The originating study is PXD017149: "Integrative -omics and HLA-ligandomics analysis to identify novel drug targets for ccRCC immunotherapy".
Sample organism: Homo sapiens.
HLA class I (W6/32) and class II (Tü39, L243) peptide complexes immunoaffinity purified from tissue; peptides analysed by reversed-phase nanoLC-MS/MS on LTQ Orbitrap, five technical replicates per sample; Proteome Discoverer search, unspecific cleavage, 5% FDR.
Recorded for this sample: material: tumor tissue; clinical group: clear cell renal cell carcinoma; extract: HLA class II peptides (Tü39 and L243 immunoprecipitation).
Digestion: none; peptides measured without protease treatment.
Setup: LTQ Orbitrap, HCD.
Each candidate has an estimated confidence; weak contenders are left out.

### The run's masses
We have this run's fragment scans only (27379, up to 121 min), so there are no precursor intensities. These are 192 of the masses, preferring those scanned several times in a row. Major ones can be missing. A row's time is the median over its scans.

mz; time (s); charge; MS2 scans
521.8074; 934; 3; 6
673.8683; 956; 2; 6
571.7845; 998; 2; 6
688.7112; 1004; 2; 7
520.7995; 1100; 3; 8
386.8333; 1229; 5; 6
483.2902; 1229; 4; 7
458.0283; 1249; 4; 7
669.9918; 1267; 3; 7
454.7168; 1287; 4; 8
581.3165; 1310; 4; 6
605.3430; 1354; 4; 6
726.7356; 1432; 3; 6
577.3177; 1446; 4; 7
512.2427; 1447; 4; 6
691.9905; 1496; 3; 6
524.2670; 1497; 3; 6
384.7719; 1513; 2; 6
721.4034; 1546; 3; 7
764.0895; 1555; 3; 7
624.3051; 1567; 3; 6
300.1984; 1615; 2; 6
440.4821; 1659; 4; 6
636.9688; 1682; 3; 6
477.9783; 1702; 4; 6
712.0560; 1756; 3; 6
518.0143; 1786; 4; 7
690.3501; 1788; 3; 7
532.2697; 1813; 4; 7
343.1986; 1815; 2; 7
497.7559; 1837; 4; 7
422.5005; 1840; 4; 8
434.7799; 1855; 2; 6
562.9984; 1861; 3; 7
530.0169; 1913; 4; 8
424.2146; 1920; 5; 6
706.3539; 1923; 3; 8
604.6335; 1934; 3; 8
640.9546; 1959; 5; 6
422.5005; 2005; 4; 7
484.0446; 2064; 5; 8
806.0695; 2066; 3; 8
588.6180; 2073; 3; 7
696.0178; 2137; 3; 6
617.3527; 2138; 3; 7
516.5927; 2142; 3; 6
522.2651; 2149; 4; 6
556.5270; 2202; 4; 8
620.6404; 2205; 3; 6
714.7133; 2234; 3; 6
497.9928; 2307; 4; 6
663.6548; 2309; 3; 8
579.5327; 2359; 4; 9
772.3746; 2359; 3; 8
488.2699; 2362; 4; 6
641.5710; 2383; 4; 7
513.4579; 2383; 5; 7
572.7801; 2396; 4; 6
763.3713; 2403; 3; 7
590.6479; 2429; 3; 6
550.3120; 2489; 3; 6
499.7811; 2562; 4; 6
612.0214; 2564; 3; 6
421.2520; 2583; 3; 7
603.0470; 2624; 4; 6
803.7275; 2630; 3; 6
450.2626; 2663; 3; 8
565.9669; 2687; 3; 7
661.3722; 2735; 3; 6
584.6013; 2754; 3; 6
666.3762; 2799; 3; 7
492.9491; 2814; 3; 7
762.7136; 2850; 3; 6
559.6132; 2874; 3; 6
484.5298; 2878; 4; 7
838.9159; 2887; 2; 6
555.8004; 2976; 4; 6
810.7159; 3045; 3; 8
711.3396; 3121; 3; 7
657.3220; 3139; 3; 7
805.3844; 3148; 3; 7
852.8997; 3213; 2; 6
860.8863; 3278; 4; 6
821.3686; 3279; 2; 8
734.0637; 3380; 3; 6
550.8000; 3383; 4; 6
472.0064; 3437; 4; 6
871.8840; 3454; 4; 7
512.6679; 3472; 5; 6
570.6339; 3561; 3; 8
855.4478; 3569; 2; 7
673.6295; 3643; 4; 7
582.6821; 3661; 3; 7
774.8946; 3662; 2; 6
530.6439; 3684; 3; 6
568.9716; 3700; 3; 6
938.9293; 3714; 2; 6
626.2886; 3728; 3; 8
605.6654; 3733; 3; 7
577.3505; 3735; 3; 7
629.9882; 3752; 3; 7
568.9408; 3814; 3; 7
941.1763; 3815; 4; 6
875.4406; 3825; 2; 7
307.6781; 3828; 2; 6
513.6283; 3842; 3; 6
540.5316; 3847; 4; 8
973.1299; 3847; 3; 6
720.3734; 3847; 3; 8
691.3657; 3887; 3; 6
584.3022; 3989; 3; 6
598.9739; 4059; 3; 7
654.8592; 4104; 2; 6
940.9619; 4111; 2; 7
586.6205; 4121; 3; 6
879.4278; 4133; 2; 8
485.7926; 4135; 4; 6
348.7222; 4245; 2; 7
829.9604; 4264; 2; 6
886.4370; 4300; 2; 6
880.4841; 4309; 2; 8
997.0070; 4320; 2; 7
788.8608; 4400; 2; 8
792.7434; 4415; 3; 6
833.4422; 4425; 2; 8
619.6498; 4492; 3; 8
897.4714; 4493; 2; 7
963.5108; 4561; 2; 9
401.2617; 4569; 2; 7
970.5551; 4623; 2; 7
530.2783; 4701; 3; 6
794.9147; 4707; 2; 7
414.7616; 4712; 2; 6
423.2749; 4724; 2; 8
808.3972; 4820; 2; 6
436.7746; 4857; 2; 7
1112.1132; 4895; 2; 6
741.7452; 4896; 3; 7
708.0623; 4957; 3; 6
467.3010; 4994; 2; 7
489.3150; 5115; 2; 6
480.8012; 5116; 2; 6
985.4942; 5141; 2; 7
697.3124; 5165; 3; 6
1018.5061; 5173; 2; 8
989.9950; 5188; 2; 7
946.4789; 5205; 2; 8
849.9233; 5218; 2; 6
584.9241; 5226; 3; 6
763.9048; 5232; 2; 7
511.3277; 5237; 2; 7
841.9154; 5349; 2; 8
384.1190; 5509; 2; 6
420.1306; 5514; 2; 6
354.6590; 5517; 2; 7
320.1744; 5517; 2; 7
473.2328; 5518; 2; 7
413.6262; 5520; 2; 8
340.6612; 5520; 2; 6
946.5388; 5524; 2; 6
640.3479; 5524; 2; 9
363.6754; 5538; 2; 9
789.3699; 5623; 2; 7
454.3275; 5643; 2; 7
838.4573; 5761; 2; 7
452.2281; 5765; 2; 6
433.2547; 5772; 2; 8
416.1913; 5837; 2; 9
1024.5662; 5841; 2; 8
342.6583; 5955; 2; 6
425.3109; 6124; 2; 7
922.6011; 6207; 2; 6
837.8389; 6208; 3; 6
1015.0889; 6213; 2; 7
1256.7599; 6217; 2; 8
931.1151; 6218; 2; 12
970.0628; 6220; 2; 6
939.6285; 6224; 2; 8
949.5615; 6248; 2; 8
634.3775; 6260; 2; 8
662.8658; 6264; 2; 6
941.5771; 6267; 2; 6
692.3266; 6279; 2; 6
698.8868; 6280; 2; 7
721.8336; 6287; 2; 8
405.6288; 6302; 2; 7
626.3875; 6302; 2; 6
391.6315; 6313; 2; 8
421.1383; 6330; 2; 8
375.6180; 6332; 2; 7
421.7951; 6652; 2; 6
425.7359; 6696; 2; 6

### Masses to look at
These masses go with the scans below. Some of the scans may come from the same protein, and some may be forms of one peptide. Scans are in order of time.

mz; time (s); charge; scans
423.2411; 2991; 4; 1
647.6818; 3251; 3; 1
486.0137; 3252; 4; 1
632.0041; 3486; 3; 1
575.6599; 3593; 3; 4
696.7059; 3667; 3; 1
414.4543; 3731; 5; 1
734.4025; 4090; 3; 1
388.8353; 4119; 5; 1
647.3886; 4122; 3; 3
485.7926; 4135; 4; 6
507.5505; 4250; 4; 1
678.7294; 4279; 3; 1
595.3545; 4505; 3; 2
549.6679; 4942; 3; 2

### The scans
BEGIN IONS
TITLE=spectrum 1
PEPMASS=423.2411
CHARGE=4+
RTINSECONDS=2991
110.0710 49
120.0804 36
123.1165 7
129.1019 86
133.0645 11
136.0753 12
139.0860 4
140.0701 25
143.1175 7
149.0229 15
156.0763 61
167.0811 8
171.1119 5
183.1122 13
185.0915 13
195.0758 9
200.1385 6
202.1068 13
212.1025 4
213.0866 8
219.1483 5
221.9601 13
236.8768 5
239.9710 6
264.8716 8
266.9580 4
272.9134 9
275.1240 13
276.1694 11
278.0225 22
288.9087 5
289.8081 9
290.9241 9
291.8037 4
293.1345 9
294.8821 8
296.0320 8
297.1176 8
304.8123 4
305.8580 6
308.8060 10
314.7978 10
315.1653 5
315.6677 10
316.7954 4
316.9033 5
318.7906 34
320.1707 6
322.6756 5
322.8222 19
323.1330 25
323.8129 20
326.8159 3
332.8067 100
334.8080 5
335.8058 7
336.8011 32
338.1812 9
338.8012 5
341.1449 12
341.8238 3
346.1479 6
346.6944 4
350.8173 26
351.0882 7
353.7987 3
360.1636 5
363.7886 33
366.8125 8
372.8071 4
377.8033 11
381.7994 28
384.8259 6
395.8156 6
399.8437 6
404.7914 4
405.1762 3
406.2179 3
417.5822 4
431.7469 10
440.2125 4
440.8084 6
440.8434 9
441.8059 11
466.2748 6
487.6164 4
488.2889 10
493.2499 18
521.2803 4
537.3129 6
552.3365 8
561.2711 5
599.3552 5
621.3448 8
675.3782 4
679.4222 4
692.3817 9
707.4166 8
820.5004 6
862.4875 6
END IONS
Top hit: [Gln->pyro-Glu]-QTQVFKLGLAKSIHH, 0.99
Fragment ions: 156.0763 = y1; 110.0710 = H immonium; 120.0804 = F immonium; 323.1330 = b3-H2O; 493.2499 = y4; 275.1240 = y2-H2O; 185.0915 = a2; 341.1449 = b3; 431.7469 = y8++; 488.2889 = y9++; 293.1345 = y2; 692.3817 = y6; 195.0758 = b2-H2O; 338.1812 = y6-NH3++; 621.3448 = y5; 213.0866 = b2; 552.3365 = y10++; 862.4875 = y8; 466.2748 = int. KSIH; 599.3552 = b11++; 346.6944 = y6++; 417.5822 = y11+++; 440.2125 = b4; 406.2179 = y3

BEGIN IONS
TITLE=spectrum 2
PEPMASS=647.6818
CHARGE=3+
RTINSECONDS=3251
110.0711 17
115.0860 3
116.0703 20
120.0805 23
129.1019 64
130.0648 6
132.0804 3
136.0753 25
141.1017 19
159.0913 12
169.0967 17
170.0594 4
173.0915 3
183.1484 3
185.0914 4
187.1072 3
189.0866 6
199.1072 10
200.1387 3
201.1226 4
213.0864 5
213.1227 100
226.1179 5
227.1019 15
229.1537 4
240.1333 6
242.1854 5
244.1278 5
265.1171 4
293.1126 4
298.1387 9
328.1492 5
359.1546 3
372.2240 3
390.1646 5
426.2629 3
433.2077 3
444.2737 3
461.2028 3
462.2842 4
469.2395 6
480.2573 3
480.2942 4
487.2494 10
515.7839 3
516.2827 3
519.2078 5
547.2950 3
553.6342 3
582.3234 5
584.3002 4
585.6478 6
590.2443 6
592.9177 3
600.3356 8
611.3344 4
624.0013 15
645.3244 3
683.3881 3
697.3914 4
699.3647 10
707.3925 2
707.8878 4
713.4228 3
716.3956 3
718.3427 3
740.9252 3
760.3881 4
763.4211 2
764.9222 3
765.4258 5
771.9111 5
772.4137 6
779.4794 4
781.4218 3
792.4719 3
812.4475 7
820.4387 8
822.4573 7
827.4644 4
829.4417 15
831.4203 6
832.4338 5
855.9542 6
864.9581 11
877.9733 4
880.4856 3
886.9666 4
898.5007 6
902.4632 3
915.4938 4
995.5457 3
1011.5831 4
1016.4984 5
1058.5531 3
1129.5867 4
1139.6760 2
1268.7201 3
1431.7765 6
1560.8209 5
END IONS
Top hit: APEYEKIANILKDKDPP, 0.99
Fragment ions: 213.1227 = y2; 136.0753 = Y immonium; 116.0703 = y1; 141.1017 = a2; 169.0967 = b2; 624.0013 = y16+++; 864.9581 = b15++; 487.2494 = int. KDKD; 699.3647 = y6; 298.1387 = b3; 812.4475 = y7; 822.4573 = y14++; 855.9542 = b15-H2O++; 590.2443 = b5; 831.4203 = b7; 390.1646 = int. PEY; 328.1492 = y3; 1016.4984 = b9; 519.2078 = int. PEYE; 886.9666 = y15++; 877.9733 = y15-H2O++; 1129.5867 = b10; 760.3881 = int. PEYEKI; 718.3427 = b6; 902.4632 = b8; 359.1546 = int. DKD; 547.2950 = y10-NH3++; 372.2240 = int. KDK; 740.9252 = y13++; 433.2077 = a4; 461.2028 = b4

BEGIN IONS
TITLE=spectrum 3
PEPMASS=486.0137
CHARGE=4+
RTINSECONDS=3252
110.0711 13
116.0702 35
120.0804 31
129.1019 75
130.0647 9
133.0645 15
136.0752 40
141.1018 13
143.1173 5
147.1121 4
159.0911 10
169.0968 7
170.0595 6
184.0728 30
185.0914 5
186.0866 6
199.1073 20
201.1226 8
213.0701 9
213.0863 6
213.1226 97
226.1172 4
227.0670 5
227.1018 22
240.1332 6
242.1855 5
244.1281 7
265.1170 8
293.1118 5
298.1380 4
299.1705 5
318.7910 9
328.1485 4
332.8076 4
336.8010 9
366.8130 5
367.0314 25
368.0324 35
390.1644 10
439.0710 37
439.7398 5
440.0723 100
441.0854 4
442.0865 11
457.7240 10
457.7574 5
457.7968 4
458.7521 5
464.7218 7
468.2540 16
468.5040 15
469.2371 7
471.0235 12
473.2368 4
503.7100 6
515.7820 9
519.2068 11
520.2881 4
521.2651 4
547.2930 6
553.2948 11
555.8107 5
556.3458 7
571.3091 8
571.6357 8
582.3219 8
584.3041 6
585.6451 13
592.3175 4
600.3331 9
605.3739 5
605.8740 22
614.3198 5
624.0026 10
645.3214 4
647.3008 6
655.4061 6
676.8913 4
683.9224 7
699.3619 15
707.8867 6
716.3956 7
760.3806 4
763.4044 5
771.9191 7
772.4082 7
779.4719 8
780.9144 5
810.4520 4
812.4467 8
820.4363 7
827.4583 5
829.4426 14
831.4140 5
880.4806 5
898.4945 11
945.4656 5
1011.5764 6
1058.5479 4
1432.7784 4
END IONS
The same neutral mass as scan 2, in a different charge state and at about the same time. The peaks in common include scan 2's b3, b7, y1, y2, y3, y6, y7 and y16+++.
Top hit: APEYEKIANILKDKDPP, 0.99
Fragment ions: 213.1226 = y2; 136.0752 = Y immonium; 116.0702 = y1; 468.2540 = y16++++; 468.5040 = y16++++ M+1; 699.3619 = y6; 141.1018 = a2; 519.2068 = int. PEYE; 624.0026 = y16+++; 390.1644 = int. PEY; 812.4467 = y7; 169.0968 = b2; 647.3008 = int. PEYEK; 547.2930 = y10-NH3++; 299.1705 = int. IAN; 555.8107 = y10++; 831.4140 = b7; 520.2881 = y9++; 328.1485 = y3; 760.3806 = int. PEYEKI; 298.1380 = b3

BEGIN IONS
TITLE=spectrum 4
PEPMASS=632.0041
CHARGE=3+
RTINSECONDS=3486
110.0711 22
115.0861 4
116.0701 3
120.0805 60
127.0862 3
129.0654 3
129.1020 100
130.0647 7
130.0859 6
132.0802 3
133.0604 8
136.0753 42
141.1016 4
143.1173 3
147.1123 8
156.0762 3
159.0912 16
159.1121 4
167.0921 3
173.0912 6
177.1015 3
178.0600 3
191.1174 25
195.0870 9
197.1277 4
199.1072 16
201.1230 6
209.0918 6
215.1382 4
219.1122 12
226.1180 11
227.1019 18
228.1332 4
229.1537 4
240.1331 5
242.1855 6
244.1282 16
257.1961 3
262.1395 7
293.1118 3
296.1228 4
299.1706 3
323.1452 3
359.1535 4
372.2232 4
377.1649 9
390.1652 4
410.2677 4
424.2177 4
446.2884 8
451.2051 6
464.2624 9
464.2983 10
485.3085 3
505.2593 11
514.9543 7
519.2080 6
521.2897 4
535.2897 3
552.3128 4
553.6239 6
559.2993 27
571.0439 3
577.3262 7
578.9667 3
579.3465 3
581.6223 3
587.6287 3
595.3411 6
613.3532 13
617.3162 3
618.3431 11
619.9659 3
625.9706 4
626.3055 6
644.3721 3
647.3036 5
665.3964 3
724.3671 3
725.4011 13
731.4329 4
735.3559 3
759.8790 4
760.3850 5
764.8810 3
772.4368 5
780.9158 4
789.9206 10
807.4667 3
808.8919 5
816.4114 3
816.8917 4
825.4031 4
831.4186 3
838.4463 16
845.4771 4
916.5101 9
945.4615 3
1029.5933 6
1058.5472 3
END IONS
Top hit: FAPEYEKIANILKDKD, 0.99
Fragment ions: 120.0805 = F immonium; 136.0753 = Y immonium; 559.2993 = y14+++; 191.1174 = a2; 838.4463 = y14++; 244.1282 = y2-H2O; 725.4011 = y12++; 219.1122 = b2; 505.2593 = y4; 618.3431 = y5; 789.9206 = y13++; 377.1649 = y3; 916.5101 = y8; 262.1395 = y2; 1029.5933 = y9; 519.2080 = int. PEYE; 647.3036 = int. PEYEK; 760.3850 = int. PEYEKI; 845.4771 = y7; 359.1535 = y3-H2O; 731.4329 = y6; 390.1652 = int. PEY; 780.9158 = y13-H2O++; 372.2232 = int. KDK; 299.1706 = int. IAN; 485.3085 = int. LKDK; 579.3465 = y10++

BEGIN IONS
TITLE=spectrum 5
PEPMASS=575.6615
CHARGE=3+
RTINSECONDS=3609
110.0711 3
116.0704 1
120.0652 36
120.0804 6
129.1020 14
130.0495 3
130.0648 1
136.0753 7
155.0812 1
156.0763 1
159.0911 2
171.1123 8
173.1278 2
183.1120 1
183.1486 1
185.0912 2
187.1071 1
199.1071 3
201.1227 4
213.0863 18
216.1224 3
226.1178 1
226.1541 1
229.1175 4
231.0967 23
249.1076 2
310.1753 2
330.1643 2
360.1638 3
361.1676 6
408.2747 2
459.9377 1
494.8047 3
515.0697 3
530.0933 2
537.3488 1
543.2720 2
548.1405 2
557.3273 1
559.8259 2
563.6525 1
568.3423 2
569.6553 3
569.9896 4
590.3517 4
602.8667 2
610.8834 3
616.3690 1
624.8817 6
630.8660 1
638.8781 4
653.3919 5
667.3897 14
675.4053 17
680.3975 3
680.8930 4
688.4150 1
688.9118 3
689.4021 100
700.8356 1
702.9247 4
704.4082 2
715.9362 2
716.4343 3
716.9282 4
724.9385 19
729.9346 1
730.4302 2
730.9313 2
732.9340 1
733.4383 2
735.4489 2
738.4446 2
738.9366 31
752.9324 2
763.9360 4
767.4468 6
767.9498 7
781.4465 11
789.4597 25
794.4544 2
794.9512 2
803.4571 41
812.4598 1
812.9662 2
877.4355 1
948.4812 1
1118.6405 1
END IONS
Top hit: TPPRLVAPRFLEVET, 0.99
Fragment ions: 689.4021 = b12++; 803.4571 = b14++; 120.0652 = y1; 738.9366 = b13++; 231.0967 = y2-H2O; 171.1123 = a2; 120.0804 = F immonium; 624.8817 = b11++; 763.9360 = y13++; 569.9896 = precursor-NH3+++; 201.1227 = int. EV-CO; 680.8930 = b12-NH3++; 229.1175 = int. EV; 199.1071 = b2; 494.8047 = b9++; 680.3975 = b12-H2O++; 569.6553 = precursor-H2O+++; 249.1076 = y2; 735.4489 = b7; 730.9313 = b13-H2O++ M+2; 730.4302 = b13-H2O++ M+1; 812.9662 = y14++ M+1; 330.1643 = y3-H2O; 794.9512 = b14-NH3++; 568.3423 = b10++; 559.8259 = b10-NH3++; 794.4544 = b14-H2O++; 616.3690 = b11-NH3++; 812.4598 = y14++; 1118.6405 = b10-NH3; 729.9346 = b13-H2O++; 537.3488 = int. PRLVA

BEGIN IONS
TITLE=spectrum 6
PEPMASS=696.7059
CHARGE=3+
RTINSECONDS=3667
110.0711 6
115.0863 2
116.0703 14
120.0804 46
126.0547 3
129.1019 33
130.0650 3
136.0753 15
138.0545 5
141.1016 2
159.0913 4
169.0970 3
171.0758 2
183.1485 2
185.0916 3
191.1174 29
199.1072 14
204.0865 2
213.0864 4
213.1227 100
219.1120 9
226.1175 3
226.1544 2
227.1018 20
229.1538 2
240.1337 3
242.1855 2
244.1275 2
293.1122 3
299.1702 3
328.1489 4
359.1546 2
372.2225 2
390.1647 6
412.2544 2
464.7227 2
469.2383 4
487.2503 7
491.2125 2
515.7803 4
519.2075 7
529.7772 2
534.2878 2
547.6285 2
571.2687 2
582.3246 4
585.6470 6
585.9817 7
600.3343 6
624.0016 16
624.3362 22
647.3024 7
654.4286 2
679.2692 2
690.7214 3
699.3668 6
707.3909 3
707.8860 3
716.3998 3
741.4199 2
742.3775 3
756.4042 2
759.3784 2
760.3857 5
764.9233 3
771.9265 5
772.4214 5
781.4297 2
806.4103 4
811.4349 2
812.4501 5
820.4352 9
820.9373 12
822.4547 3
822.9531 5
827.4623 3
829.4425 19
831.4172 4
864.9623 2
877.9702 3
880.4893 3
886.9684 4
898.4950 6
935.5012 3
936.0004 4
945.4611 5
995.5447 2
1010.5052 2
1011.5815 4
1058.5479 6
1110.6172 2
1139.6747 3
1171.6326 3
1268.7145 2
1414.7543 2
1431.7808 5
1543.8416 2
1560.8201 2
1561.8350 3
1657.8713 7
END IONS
Relative to scan 3, this peptide measures about 147.07 Da heavier. The peaks in common include scan 3's y1, y2, y3, y6, y7 and y16+++.
Top hit: FAPEYEKIANILKDKDPP, 0.99
Fragment ions: 213.1227 = y2; 120.0804 = F immonium; 191.1174 = a2; 624.3362 = y16+++ M+1; 624.0016 = y16+++; 136.0753 = Y immonium; 116.0703 = y1; 219.1120 = b2; 487.2503 = int. KDKD; 519.2075 = int. PEYE; 647.3024 = int. PEYEK; 699.3668 = y6; 390.1647 = int. PEY; 760.3857 = int. PEYEKI; 812.4501 = y7; 822.9531 = y14++ M+1; 328.1489 = y3; 936.0004 = y16++ M+1; 886.9684 = y15++; 877.9702 = y15-H2O++; 822.4547 = y14++; 935.5012 = y16++; 299.1702 = int. IAN; 534.2878 = int. YEKI; 372.2225 = int. KDK; 1110.6172 = y10; 412.2544 = int. IANI; 359.1546 = int. DKD; 571.2687 = y5

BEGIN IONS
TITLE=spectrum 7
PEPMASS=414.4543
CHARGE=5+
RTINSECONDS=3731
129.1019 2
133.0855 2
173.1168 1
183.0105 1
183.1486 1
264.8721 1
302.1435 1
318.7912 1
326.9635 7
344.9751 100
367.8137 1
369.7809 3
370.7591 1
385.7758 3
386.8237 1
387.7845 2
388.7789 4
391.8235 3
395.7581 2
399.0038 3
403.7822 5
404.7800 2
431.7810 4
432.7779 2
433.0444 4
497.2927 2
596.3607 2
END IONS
Top hit: AIKDFVLKYALPLVGHRK, 0.60
Fragment ions: 129.1019 = y1-H2O; 596.3607 = y5; 497.2927 = y4

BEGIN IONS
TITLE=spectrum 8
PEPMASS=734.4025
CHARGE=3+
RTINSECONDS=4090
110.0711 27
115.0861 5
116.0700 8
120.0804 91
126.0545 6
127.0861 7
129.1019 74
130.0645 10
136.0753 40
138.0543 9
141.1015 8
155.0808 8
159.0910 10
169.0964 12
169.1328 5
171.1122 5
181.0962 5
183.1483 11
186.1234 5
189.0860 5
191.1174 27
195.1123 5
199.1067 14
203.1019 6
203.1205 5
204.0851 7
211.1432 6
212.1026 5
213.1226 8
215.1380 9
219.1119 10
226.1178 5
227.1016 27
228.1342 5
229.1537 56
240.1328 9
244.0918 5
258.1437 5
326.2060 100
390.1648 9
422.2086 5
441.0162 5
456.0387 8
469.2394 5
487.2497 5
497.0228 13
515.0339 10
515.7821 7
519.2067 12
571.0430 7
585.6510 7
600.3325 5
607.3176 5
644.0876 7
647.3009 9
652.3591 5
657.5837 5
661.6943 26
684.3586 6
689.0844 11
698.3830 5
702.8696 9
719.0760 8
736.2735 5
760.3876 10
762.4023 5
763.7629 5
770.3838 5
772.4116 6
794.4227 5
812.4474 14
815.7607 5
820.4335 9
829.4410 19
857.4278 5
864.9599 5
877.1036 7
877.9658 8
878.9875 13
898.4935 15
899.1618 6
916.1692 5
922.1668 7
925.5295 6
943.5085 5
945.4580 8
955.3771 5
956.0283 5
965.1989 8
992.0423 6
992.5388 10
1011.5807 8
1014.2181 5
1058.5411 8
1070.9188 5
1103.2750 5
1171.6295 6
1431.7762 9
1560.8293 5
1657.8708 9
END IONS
Relative to scan 6, the neutral mass is about 113.09 Da heavier. The peaks in common include scan 6's b2. Moved by the same mass: scan 6's y1 to 229.1537 (y2 here), y2 to 326.2060 (y3 here), y5 to 684.3586 (y6 here), y6 to 812.4474 (y7 here), y7 to 925.5295 (y8 here).
Top hit: FAPEYEKIANILKDKDPPI, 0.90
Fragment ions: 326.2060 = y3; 120.0804 = F immonium; 229.1537 = y2; 136.0753 = Y immonium; 191.1174 = a2; 661.6943 = y17+++; 812.4474 = y7; 878.9875 = y15++; 519.2067 = int. PEYE; 992.5388 = y17++ M+1; 219.1119 = b2; 760.3876 = int. PEYEKI; 390.1648 = int. PEY; 647.3009 = int. PEYEK; 211.1432 = y2-H2O; 992.0423 = y17++; 684.3586 = y6; 925.5295 = y8; 487.2497 = int. KDKD; 943.5085 = y16++

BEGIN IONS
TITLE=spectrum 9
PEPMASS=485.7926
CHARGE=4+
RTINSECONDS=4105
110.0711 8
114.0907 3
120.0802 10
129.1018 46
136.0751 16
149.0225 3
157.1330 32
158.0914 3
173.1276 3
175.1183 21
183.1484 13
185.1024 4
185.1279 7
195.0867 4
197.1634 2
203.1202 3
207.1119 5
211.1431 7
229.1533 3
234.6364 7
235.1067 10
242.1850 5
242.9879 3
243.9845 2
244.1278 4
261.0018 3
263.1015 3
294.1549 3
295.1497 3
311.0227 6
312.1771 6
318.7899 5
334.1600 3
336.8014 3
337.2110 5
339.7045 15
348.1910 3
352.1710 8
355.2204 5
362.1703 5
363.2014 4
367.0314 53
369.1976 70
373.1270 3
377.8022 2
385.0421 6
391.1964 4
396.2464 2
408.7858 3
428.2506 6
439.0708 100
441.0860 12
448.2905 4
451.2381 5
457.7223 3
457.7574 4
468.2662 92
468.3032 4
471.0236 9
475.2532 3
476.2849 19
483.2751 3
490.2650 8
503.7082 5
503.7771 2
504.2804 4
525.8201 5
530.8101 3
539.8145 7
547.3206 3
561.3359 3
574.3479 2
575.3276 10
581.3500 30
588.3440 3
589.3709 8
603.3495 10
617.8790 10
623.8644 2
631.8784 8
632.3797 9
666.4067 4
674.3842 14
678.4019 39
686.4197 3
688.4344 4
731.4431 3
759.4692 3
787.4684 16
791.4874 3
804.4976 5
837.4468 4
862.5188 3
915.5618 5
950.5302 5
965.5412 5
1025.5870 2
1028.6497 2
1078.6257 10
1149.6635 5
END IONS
Top hit: AIKDFVLKYALPLVGHR, 0.99
Fragment ions: 468.2662 = y4; 369.1976 = y3; 678.4019 = y6; 157.1330 = a2; 581.3500 = y5; 175.1183 = y1; 476.2849 = int. LKYA; 787.4684 = b7; 136.0751 = Y immonium; 339.7045 = y6++; 674.3842 = b6; 183.1484 = int. LP-CO; 1078.6257 = b9; 120.0802 = F immonium; 235.1067 = int. YA; 632.3797 = b11++ M+1; 631.8784 = b11++; 110.0711 = H immonium; 352.1710 = y3-NH3; 490.2650 = int. KDFV; 211.1431 = int. LP; 234.6364 = y4++; 185.1279 = b2; 539.8145 = b9++; 428.2506 = b4; 312.1771 = y2; 207.1119 = int. YA-CO; 451.2381 = y4-NH3; 915.5618 = b8; 362.1703 = int. DFV; 242.1850 = int. IK; 1149.6635 = b10; 185.1024 = y3++; 195.0867 = int. GH; 363.2014 = int. KYA; 391.1964 = int. KDF; 244.1278 = int. KD; 504.2804 = int. IKDF; 791.4874 = y7; 759.4692 = a7; 475.2532 = int. DFVL; 295.1497 = y2-NH3; 862.5188 = y8; 158.0914 = y1-NH3; 294.1549 = int. VGH; 263.1015 = int. DF; 348.1910 = int. YAL; 530.8101 = b9-H2O++; 1025.5870 = y9; 396.2464 = y7++

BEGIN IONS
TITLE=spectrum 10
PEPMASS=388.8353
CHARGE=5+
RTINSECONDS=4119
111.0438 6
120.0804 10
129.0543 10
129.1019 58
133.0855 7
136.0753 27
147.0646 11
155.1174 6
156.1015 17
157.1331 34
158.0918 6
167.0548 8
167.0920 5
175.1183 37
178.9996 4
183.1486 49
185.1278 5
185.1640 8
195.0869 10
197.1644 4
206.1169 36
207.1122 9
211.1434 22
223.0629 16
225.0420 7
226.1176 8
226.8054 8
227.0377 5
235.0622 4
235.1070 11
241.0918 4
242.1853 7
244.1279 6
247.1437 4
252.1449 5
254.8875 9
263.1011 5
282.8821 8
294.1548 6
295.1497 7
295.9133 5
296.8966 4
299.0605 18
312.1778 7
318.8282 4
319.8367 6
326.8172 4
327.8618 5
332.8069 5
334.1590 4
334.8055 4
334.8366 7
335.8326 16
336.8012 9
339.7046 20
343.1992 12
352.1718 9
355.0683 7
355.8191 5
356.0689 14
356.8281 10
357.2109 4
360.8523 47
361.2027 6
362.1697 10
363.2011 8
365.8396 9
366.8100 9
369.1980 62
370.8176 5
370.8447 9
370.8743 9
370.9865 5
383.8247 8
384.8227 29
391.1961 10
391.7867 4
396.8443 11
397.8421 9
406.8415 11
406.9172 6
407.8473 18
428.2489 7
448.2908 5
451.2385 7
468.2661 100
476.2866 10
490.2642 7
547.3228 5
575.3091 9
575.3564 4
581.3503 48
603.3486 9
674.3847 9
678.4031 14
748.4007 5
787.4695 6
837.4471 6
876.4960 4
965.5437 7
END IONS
Same neutral mass as scan 9, at another charge and at about the same time. Shared peaks include scan 9's b7, y1, y2, y3, y4, y5, y6 and y6++.
Top hit: AIKDFVLKYALPLVGHR, 0.99
Fragment ions: 468.2661 = y4; 369.1980 = y3; 581.3503 = y5; 175.1183 = y1; 206.1169 = b4-NH3++; 157.1331 = a2; 136.0753 = Y immonium; 339.7046 = y6++; 678.4031 = y6; 120.0804 = F immonium; 362.1697 = int. DFV; 476.2866 = int. LKYA; 391.1961 = int. KDF; 352.1718 = y3-NH3; 674.3847 = b6; 226.8054 = y6+++; 363.2011 = int. KYA; 295.1497 = y2-NH3; 312.1778 = y2; 451.2385 = y4-NH3; 428.2489 = b4; 490.2642 = int. KDFV; 787.4695 = b7; 294.1548 = int. VGH; 158.0918 = y1-NH3; 185.1278 = b2; 357.2109 = int. IKD

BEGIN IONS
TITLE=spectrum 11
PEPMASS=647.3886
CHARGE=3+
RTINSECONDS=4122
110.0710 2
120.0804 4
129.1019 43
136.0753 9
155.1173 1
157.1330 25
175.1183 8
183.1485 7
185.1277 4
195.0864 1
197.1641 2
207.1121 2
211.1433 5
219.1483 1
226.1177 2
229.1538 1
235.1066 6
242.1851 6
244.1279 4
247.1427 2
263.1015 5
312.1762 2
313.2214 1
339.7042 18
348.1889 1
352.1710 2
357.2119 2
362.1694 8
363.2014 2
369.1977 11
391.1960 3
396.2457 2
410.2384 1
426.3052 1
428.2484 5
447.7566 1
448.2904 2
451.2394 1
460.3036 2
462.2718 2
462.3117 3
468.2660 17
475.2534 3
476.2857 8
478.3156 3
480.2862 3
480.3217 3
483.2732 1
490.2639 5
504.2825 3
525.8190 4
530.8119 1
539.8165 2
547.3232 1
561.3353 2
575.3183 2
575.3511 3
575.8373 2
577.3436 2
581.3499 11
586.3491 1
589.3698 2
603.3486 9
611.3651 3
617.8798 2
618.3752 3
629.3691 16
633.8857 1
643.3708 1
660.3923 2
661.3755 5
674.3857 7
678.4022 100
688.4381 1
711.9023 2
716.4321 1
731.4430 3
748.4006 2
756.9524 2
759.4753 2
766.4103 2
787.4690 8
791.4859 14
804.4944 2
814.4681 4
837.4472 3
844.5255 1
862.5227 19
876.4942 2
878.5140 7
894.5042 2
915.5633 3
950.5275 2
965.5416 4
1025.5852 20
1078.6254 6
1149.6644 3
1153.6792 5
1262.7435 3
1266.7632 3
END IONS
The same neutral mass as scan 9, at another charge and at about the same time. The peaks in common include scan 9's y4, y5, y6, y6++, y7, y7++, y8 and y9.
Top hit: AIKDFVLKYALPLVGHR, 0.99
Fragment ions: 678.4022 = y6; 157.1330 = a2; 1025.5852 = y9; 862.5227 = y8; 339.7042 = y6++; 468.2660 = y4; 791.4859 = y7; 581.3499 = y5; 369.1977 = y3; 136.0753 = Y immonium; 175.1183 = y1; 362.1694 = int. DFV; 787.4690 = b7; 476.2857 = int. LKYA; 183.1485 = int. LP-CO; 674.3857 = b6; 878.5140 = y15++; 235.1066 = int. YA; 242.1851 = int. IK; 1078.6254 = b9; 428.2484 = b4; 1153.6792 = y10; 490.2639 = int. KDFV; 211.1433 = int. LP; 661.3755 = y6-NH3; 263.1015 = int. DF; 185.1277 = b2; 814.4681 = y14++; 120.0804 = F immonium; 244.1279 = int. KD; 504.2825 = int. IKDF; 1149.6644 = b10; 391.1960 = int. KDF; 475.2534 = int. DFVL; 1266.7632 = y11; 915.5633 = b8; 1262.7435 = b11; 207.1121 = int. YA-CO; 575.3183 = b5; 247.1427 = int. FV; 756.9524 = y13++; 539.8165 = b9++; 577.3436 = y10++; 357.2119 = int. IKD; 352.1710 = y3-NH3; 110.0710 = H immonium; 396.2457 = y7++; 759.4753 = a7; 363.2014 = int. KYA; 312.1762 = y2; 547.3232 = a5; 530.8119 = b9-H2O++; 451.2394 = y4-NH3; 348.1889 = int. YAL; 633.8857 = y11++; 219.1483 = int. FV-CO; 313.2214 = b3; 410.2384 = b4-H2O; 195.0864 = int. GH

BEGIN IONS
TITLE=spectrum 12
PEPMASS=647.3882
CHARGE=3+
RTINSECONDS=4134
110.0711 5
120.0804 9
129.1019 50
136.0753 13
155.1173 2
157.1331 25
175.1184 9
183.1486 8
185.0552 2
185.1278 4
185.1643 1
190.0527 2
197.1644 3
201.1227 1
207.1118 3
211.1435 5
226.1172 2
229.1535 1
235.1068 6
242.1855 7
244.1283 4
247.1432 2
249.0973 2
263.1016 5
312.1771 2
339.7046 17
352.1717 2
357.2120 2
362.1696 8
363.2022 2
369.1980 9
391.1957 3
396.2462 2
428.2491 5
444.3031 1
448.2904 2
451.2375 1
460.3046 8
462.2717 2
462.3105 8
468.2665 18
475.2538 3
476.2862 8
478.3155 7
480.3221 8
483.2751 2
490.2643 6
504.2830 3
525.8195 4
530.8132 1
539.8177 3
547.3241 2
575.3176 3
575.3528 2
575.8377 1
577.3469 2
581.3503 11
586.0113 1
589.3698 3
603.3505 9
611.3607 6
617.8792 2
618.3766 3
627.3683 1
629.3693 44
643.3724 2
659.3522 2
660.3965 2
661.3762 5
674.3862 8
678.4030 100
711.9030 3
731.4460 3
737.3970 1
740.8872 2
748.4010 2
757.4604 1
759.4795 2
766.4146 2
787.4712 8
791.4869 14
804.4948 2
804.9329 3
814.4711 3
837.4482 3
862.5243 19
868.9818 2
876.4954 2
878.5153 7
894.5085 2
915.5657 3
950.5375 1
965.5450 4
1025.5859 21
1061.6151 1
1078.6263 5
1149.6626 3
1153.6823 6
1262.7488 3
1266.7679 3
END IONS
Same precursor as scan 11 and at about the same time. Recurring here: that scan's y7++, y8, y9, y10, y10++, y11, y14++ and y15++.
Top hit: AIKDFVLKYALPLVGHR, 0.99
Fragment ions: 678.4030 = y6; 157.1331 = a2; 1025.5859 = y9; 862.5243 = y8; 468.2665 = y4; 339.7046 = y6++; 791.4869 = y7; 136.0753 = Y immonium; 581.3503 = y5; 369.1980 = y3; 120.0804 = F immonium; 175.1184 = y1; 183.1486 = int. LP-CO; 787.4712 = b7; 476.2862 = int. LKYA; 362.1696 = int. DFV; 674.3862 = b6; 878.5153 = y15++; 242.1855 = int. IK; 235.1068 = int. YA; 490.2643 = int. KDFV; 1153.6823 = y10; 211.1435 = int. LP; 1078.6263 = b9; 661.3762 = y6-NH3; 110.0711 = H immonium; 428.2491 = b4; 263.1016 = int. DF; 185.1278 = b2; 244.1283 = int. KD; 504.2830 = int. IKDF; 814.4711 = y14++; 1149.6626 = b10; 539.8177 = b9++; 575.3176 = b5; 391.1957 = int. KDF; 1266.7679 = y11; 475.2538 = int. DFVL; 207.1118 = int. YA-CO; 915.5657 = b8; 1262.7488 = b11; 247.1432 = int. FV; 363.2022 = int. KYA; 352.1717 = y3-NH3; 312.1771 = y2; 357.2120 = int. IKD; 577.3469 = y10++; 547.3241 = a5; 396.2462 = y7++; 759.4795 = a7; 586.0113 = y15+++; 451.2375 = y4-NH3; 530.8132 = b9-H2O++

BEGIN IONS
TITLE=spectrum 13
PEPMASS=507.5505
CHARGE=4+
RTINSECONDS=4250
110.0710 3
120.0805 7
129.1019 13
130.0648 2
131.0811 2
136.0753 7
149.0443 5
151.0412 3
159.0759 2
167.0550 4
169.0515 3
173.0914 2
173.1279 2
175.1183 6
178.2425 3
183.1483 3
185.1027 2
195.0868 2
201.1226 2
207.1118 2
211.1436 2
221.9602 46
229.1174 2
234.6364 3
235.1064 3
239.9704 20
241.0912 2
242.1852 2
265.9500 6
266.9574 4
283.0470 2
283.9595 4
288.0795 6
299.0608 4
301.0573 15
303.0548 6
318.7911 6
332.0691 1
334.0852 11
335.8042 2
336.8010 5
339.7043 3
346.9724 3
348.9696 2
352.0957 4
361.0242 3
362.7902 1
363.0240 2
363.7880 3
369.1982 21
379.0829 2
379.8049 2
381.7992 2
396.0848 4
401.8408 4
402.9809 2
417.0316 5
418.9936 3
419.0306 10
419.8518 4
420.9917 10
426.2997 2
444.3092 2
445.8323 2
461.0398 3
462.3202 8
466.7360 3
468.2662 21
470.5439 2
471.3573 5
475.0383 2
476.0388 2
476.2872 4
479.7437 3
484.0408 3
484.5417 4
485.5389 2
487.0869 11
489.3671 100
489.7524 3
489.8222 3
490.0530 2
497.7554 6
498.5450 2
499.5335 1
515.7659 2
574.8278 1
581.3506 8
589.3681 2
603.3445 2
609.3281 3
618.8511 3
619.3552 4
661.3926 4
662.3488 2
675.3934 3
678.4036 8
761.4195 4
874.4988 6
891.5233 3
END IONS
Relative to scan 11, this peptide measures about 87.03 Da heavier. Shared peaks include that scan's y1, y3, y4, y5, y6 and y6++. Shifted by that mass: scan 11's b5 to 662.3488 (b6 here), b6 to 761.4195 (b7 here), b7 to 874.4988 (b8 here).
Top hit: SAIKDFVLKYALPLVGHR, 0.99
Fragment ions: 468.2662 = y4; 369.1982 = y3; 678.4036 = y6; 581.3506 = y5; 136.0753 = Y immonium; 120.0805 = F immonium; 175.1183 = y1; 874.4988 = b8; 761.4195 = b7; 619.3552 = b11++ M+1; 110.0710 = H immonium; 618.8511 = b11++; 675.3934 = b12++; 339.7043 = y6++; 234.6364 = y4++; 131.0811 = a2; 185.1027 = y3++; 662.3488 = b6; 159.0759 = b2

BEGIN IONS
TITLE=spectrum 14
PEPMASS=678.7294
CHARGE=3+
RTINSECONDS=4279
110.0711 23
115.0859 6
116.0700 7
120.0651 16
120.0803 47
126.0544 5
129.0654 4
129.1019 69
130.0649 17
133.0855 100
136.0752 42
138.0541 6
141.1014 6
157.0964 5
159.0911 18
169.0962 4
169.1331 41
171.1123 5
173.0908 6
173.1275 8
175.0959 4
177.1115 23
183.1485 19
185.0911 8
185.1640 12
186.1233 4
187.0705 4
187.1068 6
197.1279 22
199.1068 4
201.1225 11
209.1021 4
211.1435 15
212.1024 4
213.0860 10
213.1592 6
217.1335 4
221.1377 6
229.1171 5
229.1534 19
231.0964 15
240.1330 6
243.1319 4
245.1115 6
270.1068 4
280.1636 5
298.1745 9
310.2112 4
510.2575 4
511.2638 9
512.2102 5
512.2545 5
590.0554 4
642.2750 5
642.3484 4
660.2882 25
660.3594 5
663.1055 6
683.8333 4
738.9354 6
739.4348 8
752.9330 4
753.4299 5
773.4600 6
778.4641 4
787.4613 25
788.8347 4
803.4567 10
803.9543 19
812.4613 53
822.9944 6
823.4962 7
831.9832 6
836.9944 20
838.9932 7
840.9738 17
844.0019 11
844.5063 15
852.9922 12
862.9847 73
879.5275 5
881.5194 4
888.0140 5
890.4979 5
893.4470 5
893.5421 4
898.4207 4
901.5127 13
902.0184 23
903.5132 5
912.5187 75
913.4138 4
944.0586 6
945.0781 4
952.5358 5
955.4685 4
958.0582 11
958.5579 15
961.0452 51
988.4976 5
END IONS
Against scan 5, this peptide measures about 309.20 Da heavier. Recurring here: scan 5's y1 and y14++. Moved by the same mass, divided by the ion's charge: scan 5's b12++ to 844.0019 (b15++ here), b13++ to 893.5421 (b16++ here), b14++ to 958.0582 (b17++ here).
Top hit: LPVTPPRLVAPRFLEVET, 0.90
Fragment ions: 912.5187 = y16++; 862.9847 = y15++; 812.4613 = y14++; 961.0452 = y17++; 120.0803 = F immonium; 803.9543 = y14-NH3++; 183.1485 = a2; 120.0651 = y1; 231.0964 = y2-H2O; 958.5579 = b17++ M+1; 844.5063 = b15++ M+1; 211.1435 = b2; 958.0582 = b17++; 844.0019 = b15++; 803.4567 = y14-H2O++; 298.1745 = int. PVT; 903.5132 = y16-H2O++; 280.1636 = int. PVT-H2O; 952.5358 = y17-NH3++; 893.5421 = b16++; 310.2112 = b3

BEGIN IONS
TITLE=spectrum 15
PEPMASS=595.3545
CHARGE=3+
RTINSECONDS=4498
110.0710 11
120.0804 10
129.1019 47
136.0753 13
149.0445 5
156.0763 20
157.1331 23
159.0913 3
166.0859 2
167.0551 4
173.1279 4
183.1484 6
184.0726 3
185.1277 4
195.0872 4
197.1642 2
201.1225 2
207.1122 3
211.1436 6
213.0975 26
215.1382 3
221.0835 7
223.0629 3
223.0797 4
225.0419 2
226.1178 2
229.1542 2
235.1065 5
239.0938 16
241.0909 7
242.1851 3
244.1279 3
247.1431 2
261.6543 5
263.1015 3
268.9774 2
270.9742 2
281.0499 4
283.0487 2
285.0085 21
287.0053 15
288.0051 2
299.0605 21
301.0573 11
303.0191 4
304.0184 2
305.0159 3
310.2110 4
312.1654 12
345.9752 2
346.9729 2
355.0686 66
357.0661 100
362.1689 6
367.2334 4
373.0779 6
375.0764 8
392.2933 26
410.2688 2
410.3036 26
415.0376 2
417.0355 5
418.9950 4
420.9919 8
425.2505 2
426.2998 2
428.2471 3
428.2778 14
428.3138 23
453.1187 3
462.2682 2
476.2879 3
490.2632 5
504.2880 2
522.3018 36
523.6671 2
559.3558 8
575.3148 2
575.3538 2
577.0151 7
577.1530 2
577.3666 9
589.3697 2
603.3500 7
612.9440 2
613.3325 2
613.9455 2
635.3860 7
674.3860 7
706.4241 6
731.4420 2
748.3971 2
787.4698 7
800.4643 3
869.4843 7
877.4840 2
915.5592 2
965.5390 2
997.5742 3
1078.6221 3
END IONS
Against scan 10, this peptide measures about 156.10 Da lighter. Shared peaks include that scan's b2, b4, b6 and b7. Shifted by that mass: scan 10's y2 to 156.0763 (y1 here), y3 to 213.0975 (y2 here), y4 to 312.1654 (y3 here), y5 to 425.2505 (y4 here), y6 to 522.3018 (y5 here).
Top hit: AIKDFVLKYALPLVGH, 0.99
Fragment ions: 522.3018 = y5; 213.0975 = y2; 157.1331 = a2; 156.0763 = y1; 136.0753 = Y immonium; 312.1654 = y3; 110.0710 = H immonium; 120.0804 = F immonium; 869.4843 = y8; 674.3860 = b6; 787.4698 = b7; 635.3860 = y6; 362.1689 = int. DFV; 706.4241 = y7; 490.2632 = int. KDFV; 261.6543 = y5++; 367.2334 = int. PLVG; 310.2110 = int. PLV; 195.0872 = y2-H2O; 185.1277 = b2; 1078.6221 = b9; 800.4643 = y14++; 476.2879 = int. LKYA; 428.2471 = b4; 997.5742 = y9; 915.5592 = b8; 575.3148 = b5; 425.2505 = y4

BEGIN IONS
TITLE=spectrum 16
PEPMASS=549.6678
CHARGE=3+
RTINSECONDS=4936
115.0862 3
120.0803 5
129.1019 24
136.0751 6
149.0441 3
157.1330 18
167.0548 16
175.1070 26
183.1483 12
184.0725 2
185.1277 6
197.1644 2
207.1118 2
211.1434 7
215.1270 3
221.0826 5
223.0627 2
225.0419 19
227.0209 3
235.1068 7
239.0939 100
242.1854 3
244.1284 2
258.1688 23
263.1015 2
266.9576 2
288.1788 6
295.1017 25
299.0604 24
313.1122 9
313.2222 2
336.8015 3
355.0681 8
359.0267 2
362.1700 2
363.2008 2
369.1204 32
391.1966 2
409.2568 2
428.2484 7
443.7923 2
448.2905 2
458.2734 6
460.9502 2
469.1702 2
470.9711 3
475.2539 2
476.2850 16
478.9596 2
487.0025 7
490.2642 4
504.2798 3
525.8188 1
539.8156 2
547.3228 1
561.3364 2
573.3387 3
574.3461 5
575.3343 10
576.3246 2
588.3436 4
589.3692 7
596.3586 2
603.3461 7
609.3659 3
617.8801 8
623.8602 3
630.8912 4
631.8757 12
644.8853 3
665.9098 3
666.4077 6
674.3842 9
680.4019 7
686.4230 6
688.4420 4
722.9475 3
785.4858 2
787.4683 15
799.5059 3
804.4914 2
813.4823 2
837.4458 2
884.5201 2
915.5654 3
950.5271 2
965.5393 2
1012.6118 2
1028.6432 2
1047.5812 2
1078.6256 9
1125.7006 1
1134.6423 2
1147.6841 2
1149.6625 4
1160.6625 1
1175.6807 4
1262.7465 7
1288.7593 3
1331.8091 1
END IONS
Relative to scan 15, this peptide measures about 137.06 Da lighter. Recurring here: scan 15's b2, b4, b6, b7, b8 and b9. Shifted by that mass: scan 15's y3 to 175.1070 (y2 here).
Top hit: AIKDFVLKYALPLVG, 0.99
Fragment ions: 175.1070 = y2; 157.1330 = a2; 476.2850 = int. LKYA; 787.4683 = b7; 631.8757 = b11++; 575.3343 = b10++; 674.3842 = b6; 1078.6256 = b9; 1262.7465 = b11; 428.2484 = b4; 680.4019 = b12++; 136.0751 = Y immonium; 185.1277 = b2; 120.0803 = F immonium; 490.2642 = int. KDFV; 1149.6625 = b10; 915.5654 = b8; 504.2798 = int. IKDF; 362.1700 = int. DFV; 539.8156 = b9++; 363.2008 = int. KYA; 475.2539 = int. DFVL; 391.1966 = int. KDF; 313.2222 = b3

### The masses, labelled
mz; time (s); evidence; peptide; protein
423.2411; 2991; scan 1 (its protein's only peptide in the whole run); [Gln->pyro-Glu]-QTQVFKLGLAKSIHH; RPS9 (rests on one peptide)
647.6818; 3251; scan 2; APEYEKIANILKDKDPP; PDIA4
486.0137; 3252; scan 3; APEYEKIANILKDKDPP; PDIA4
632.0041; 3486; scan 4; FAPEYEKIANILKDKD; PDIA4
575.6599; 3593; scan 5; TPPRLVAPRFLEVET; ICAM3
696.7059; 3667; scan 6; FAPEYEKIANILKDKDPP; PDIA4
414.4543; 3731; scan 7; AIKDFVLKYALPLVGHRK (uncertain); PDIA4, if the peptide is right
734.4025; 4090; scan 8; FAPEYEKIANILKDKDPPI; PDIA4
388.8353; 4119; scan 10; AIKDFVLKYALPLVGHR; PDIA4
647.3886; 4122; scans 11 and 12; AIKDFVLKYALPLVGHR; PDIA4
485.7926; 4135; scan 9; AIKDFVLKYALPLVGHR; PDIA4
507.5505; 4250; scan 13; SAIKDFVLKYALPLVGHR; PDIA4
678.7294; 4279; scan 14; LPVTPPRLVAPRFLEVET; ICAM3
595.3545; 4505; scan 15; AIKDFVLKYALPLVGH; PDIA4
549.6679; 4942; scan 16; AIKDFVLKYALPLVG; PDIA4

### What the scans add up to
- Scans 2, 3, 4, 6, 8, 9, 10, 11, 12, 13, 15 and 16: 8 peptides of Protein disulfide-isomerase A4 (PDIA4, P13667). These scans cover residues 97-115 and 383-400 of its 645 residues. Scan 7 may belong here too.
- Scans 5 and 14: 2 peptides of Intercellular adhesion molecule 3 (ICAM3, P32942). These scans cover residues 218-235 of its 547 residues.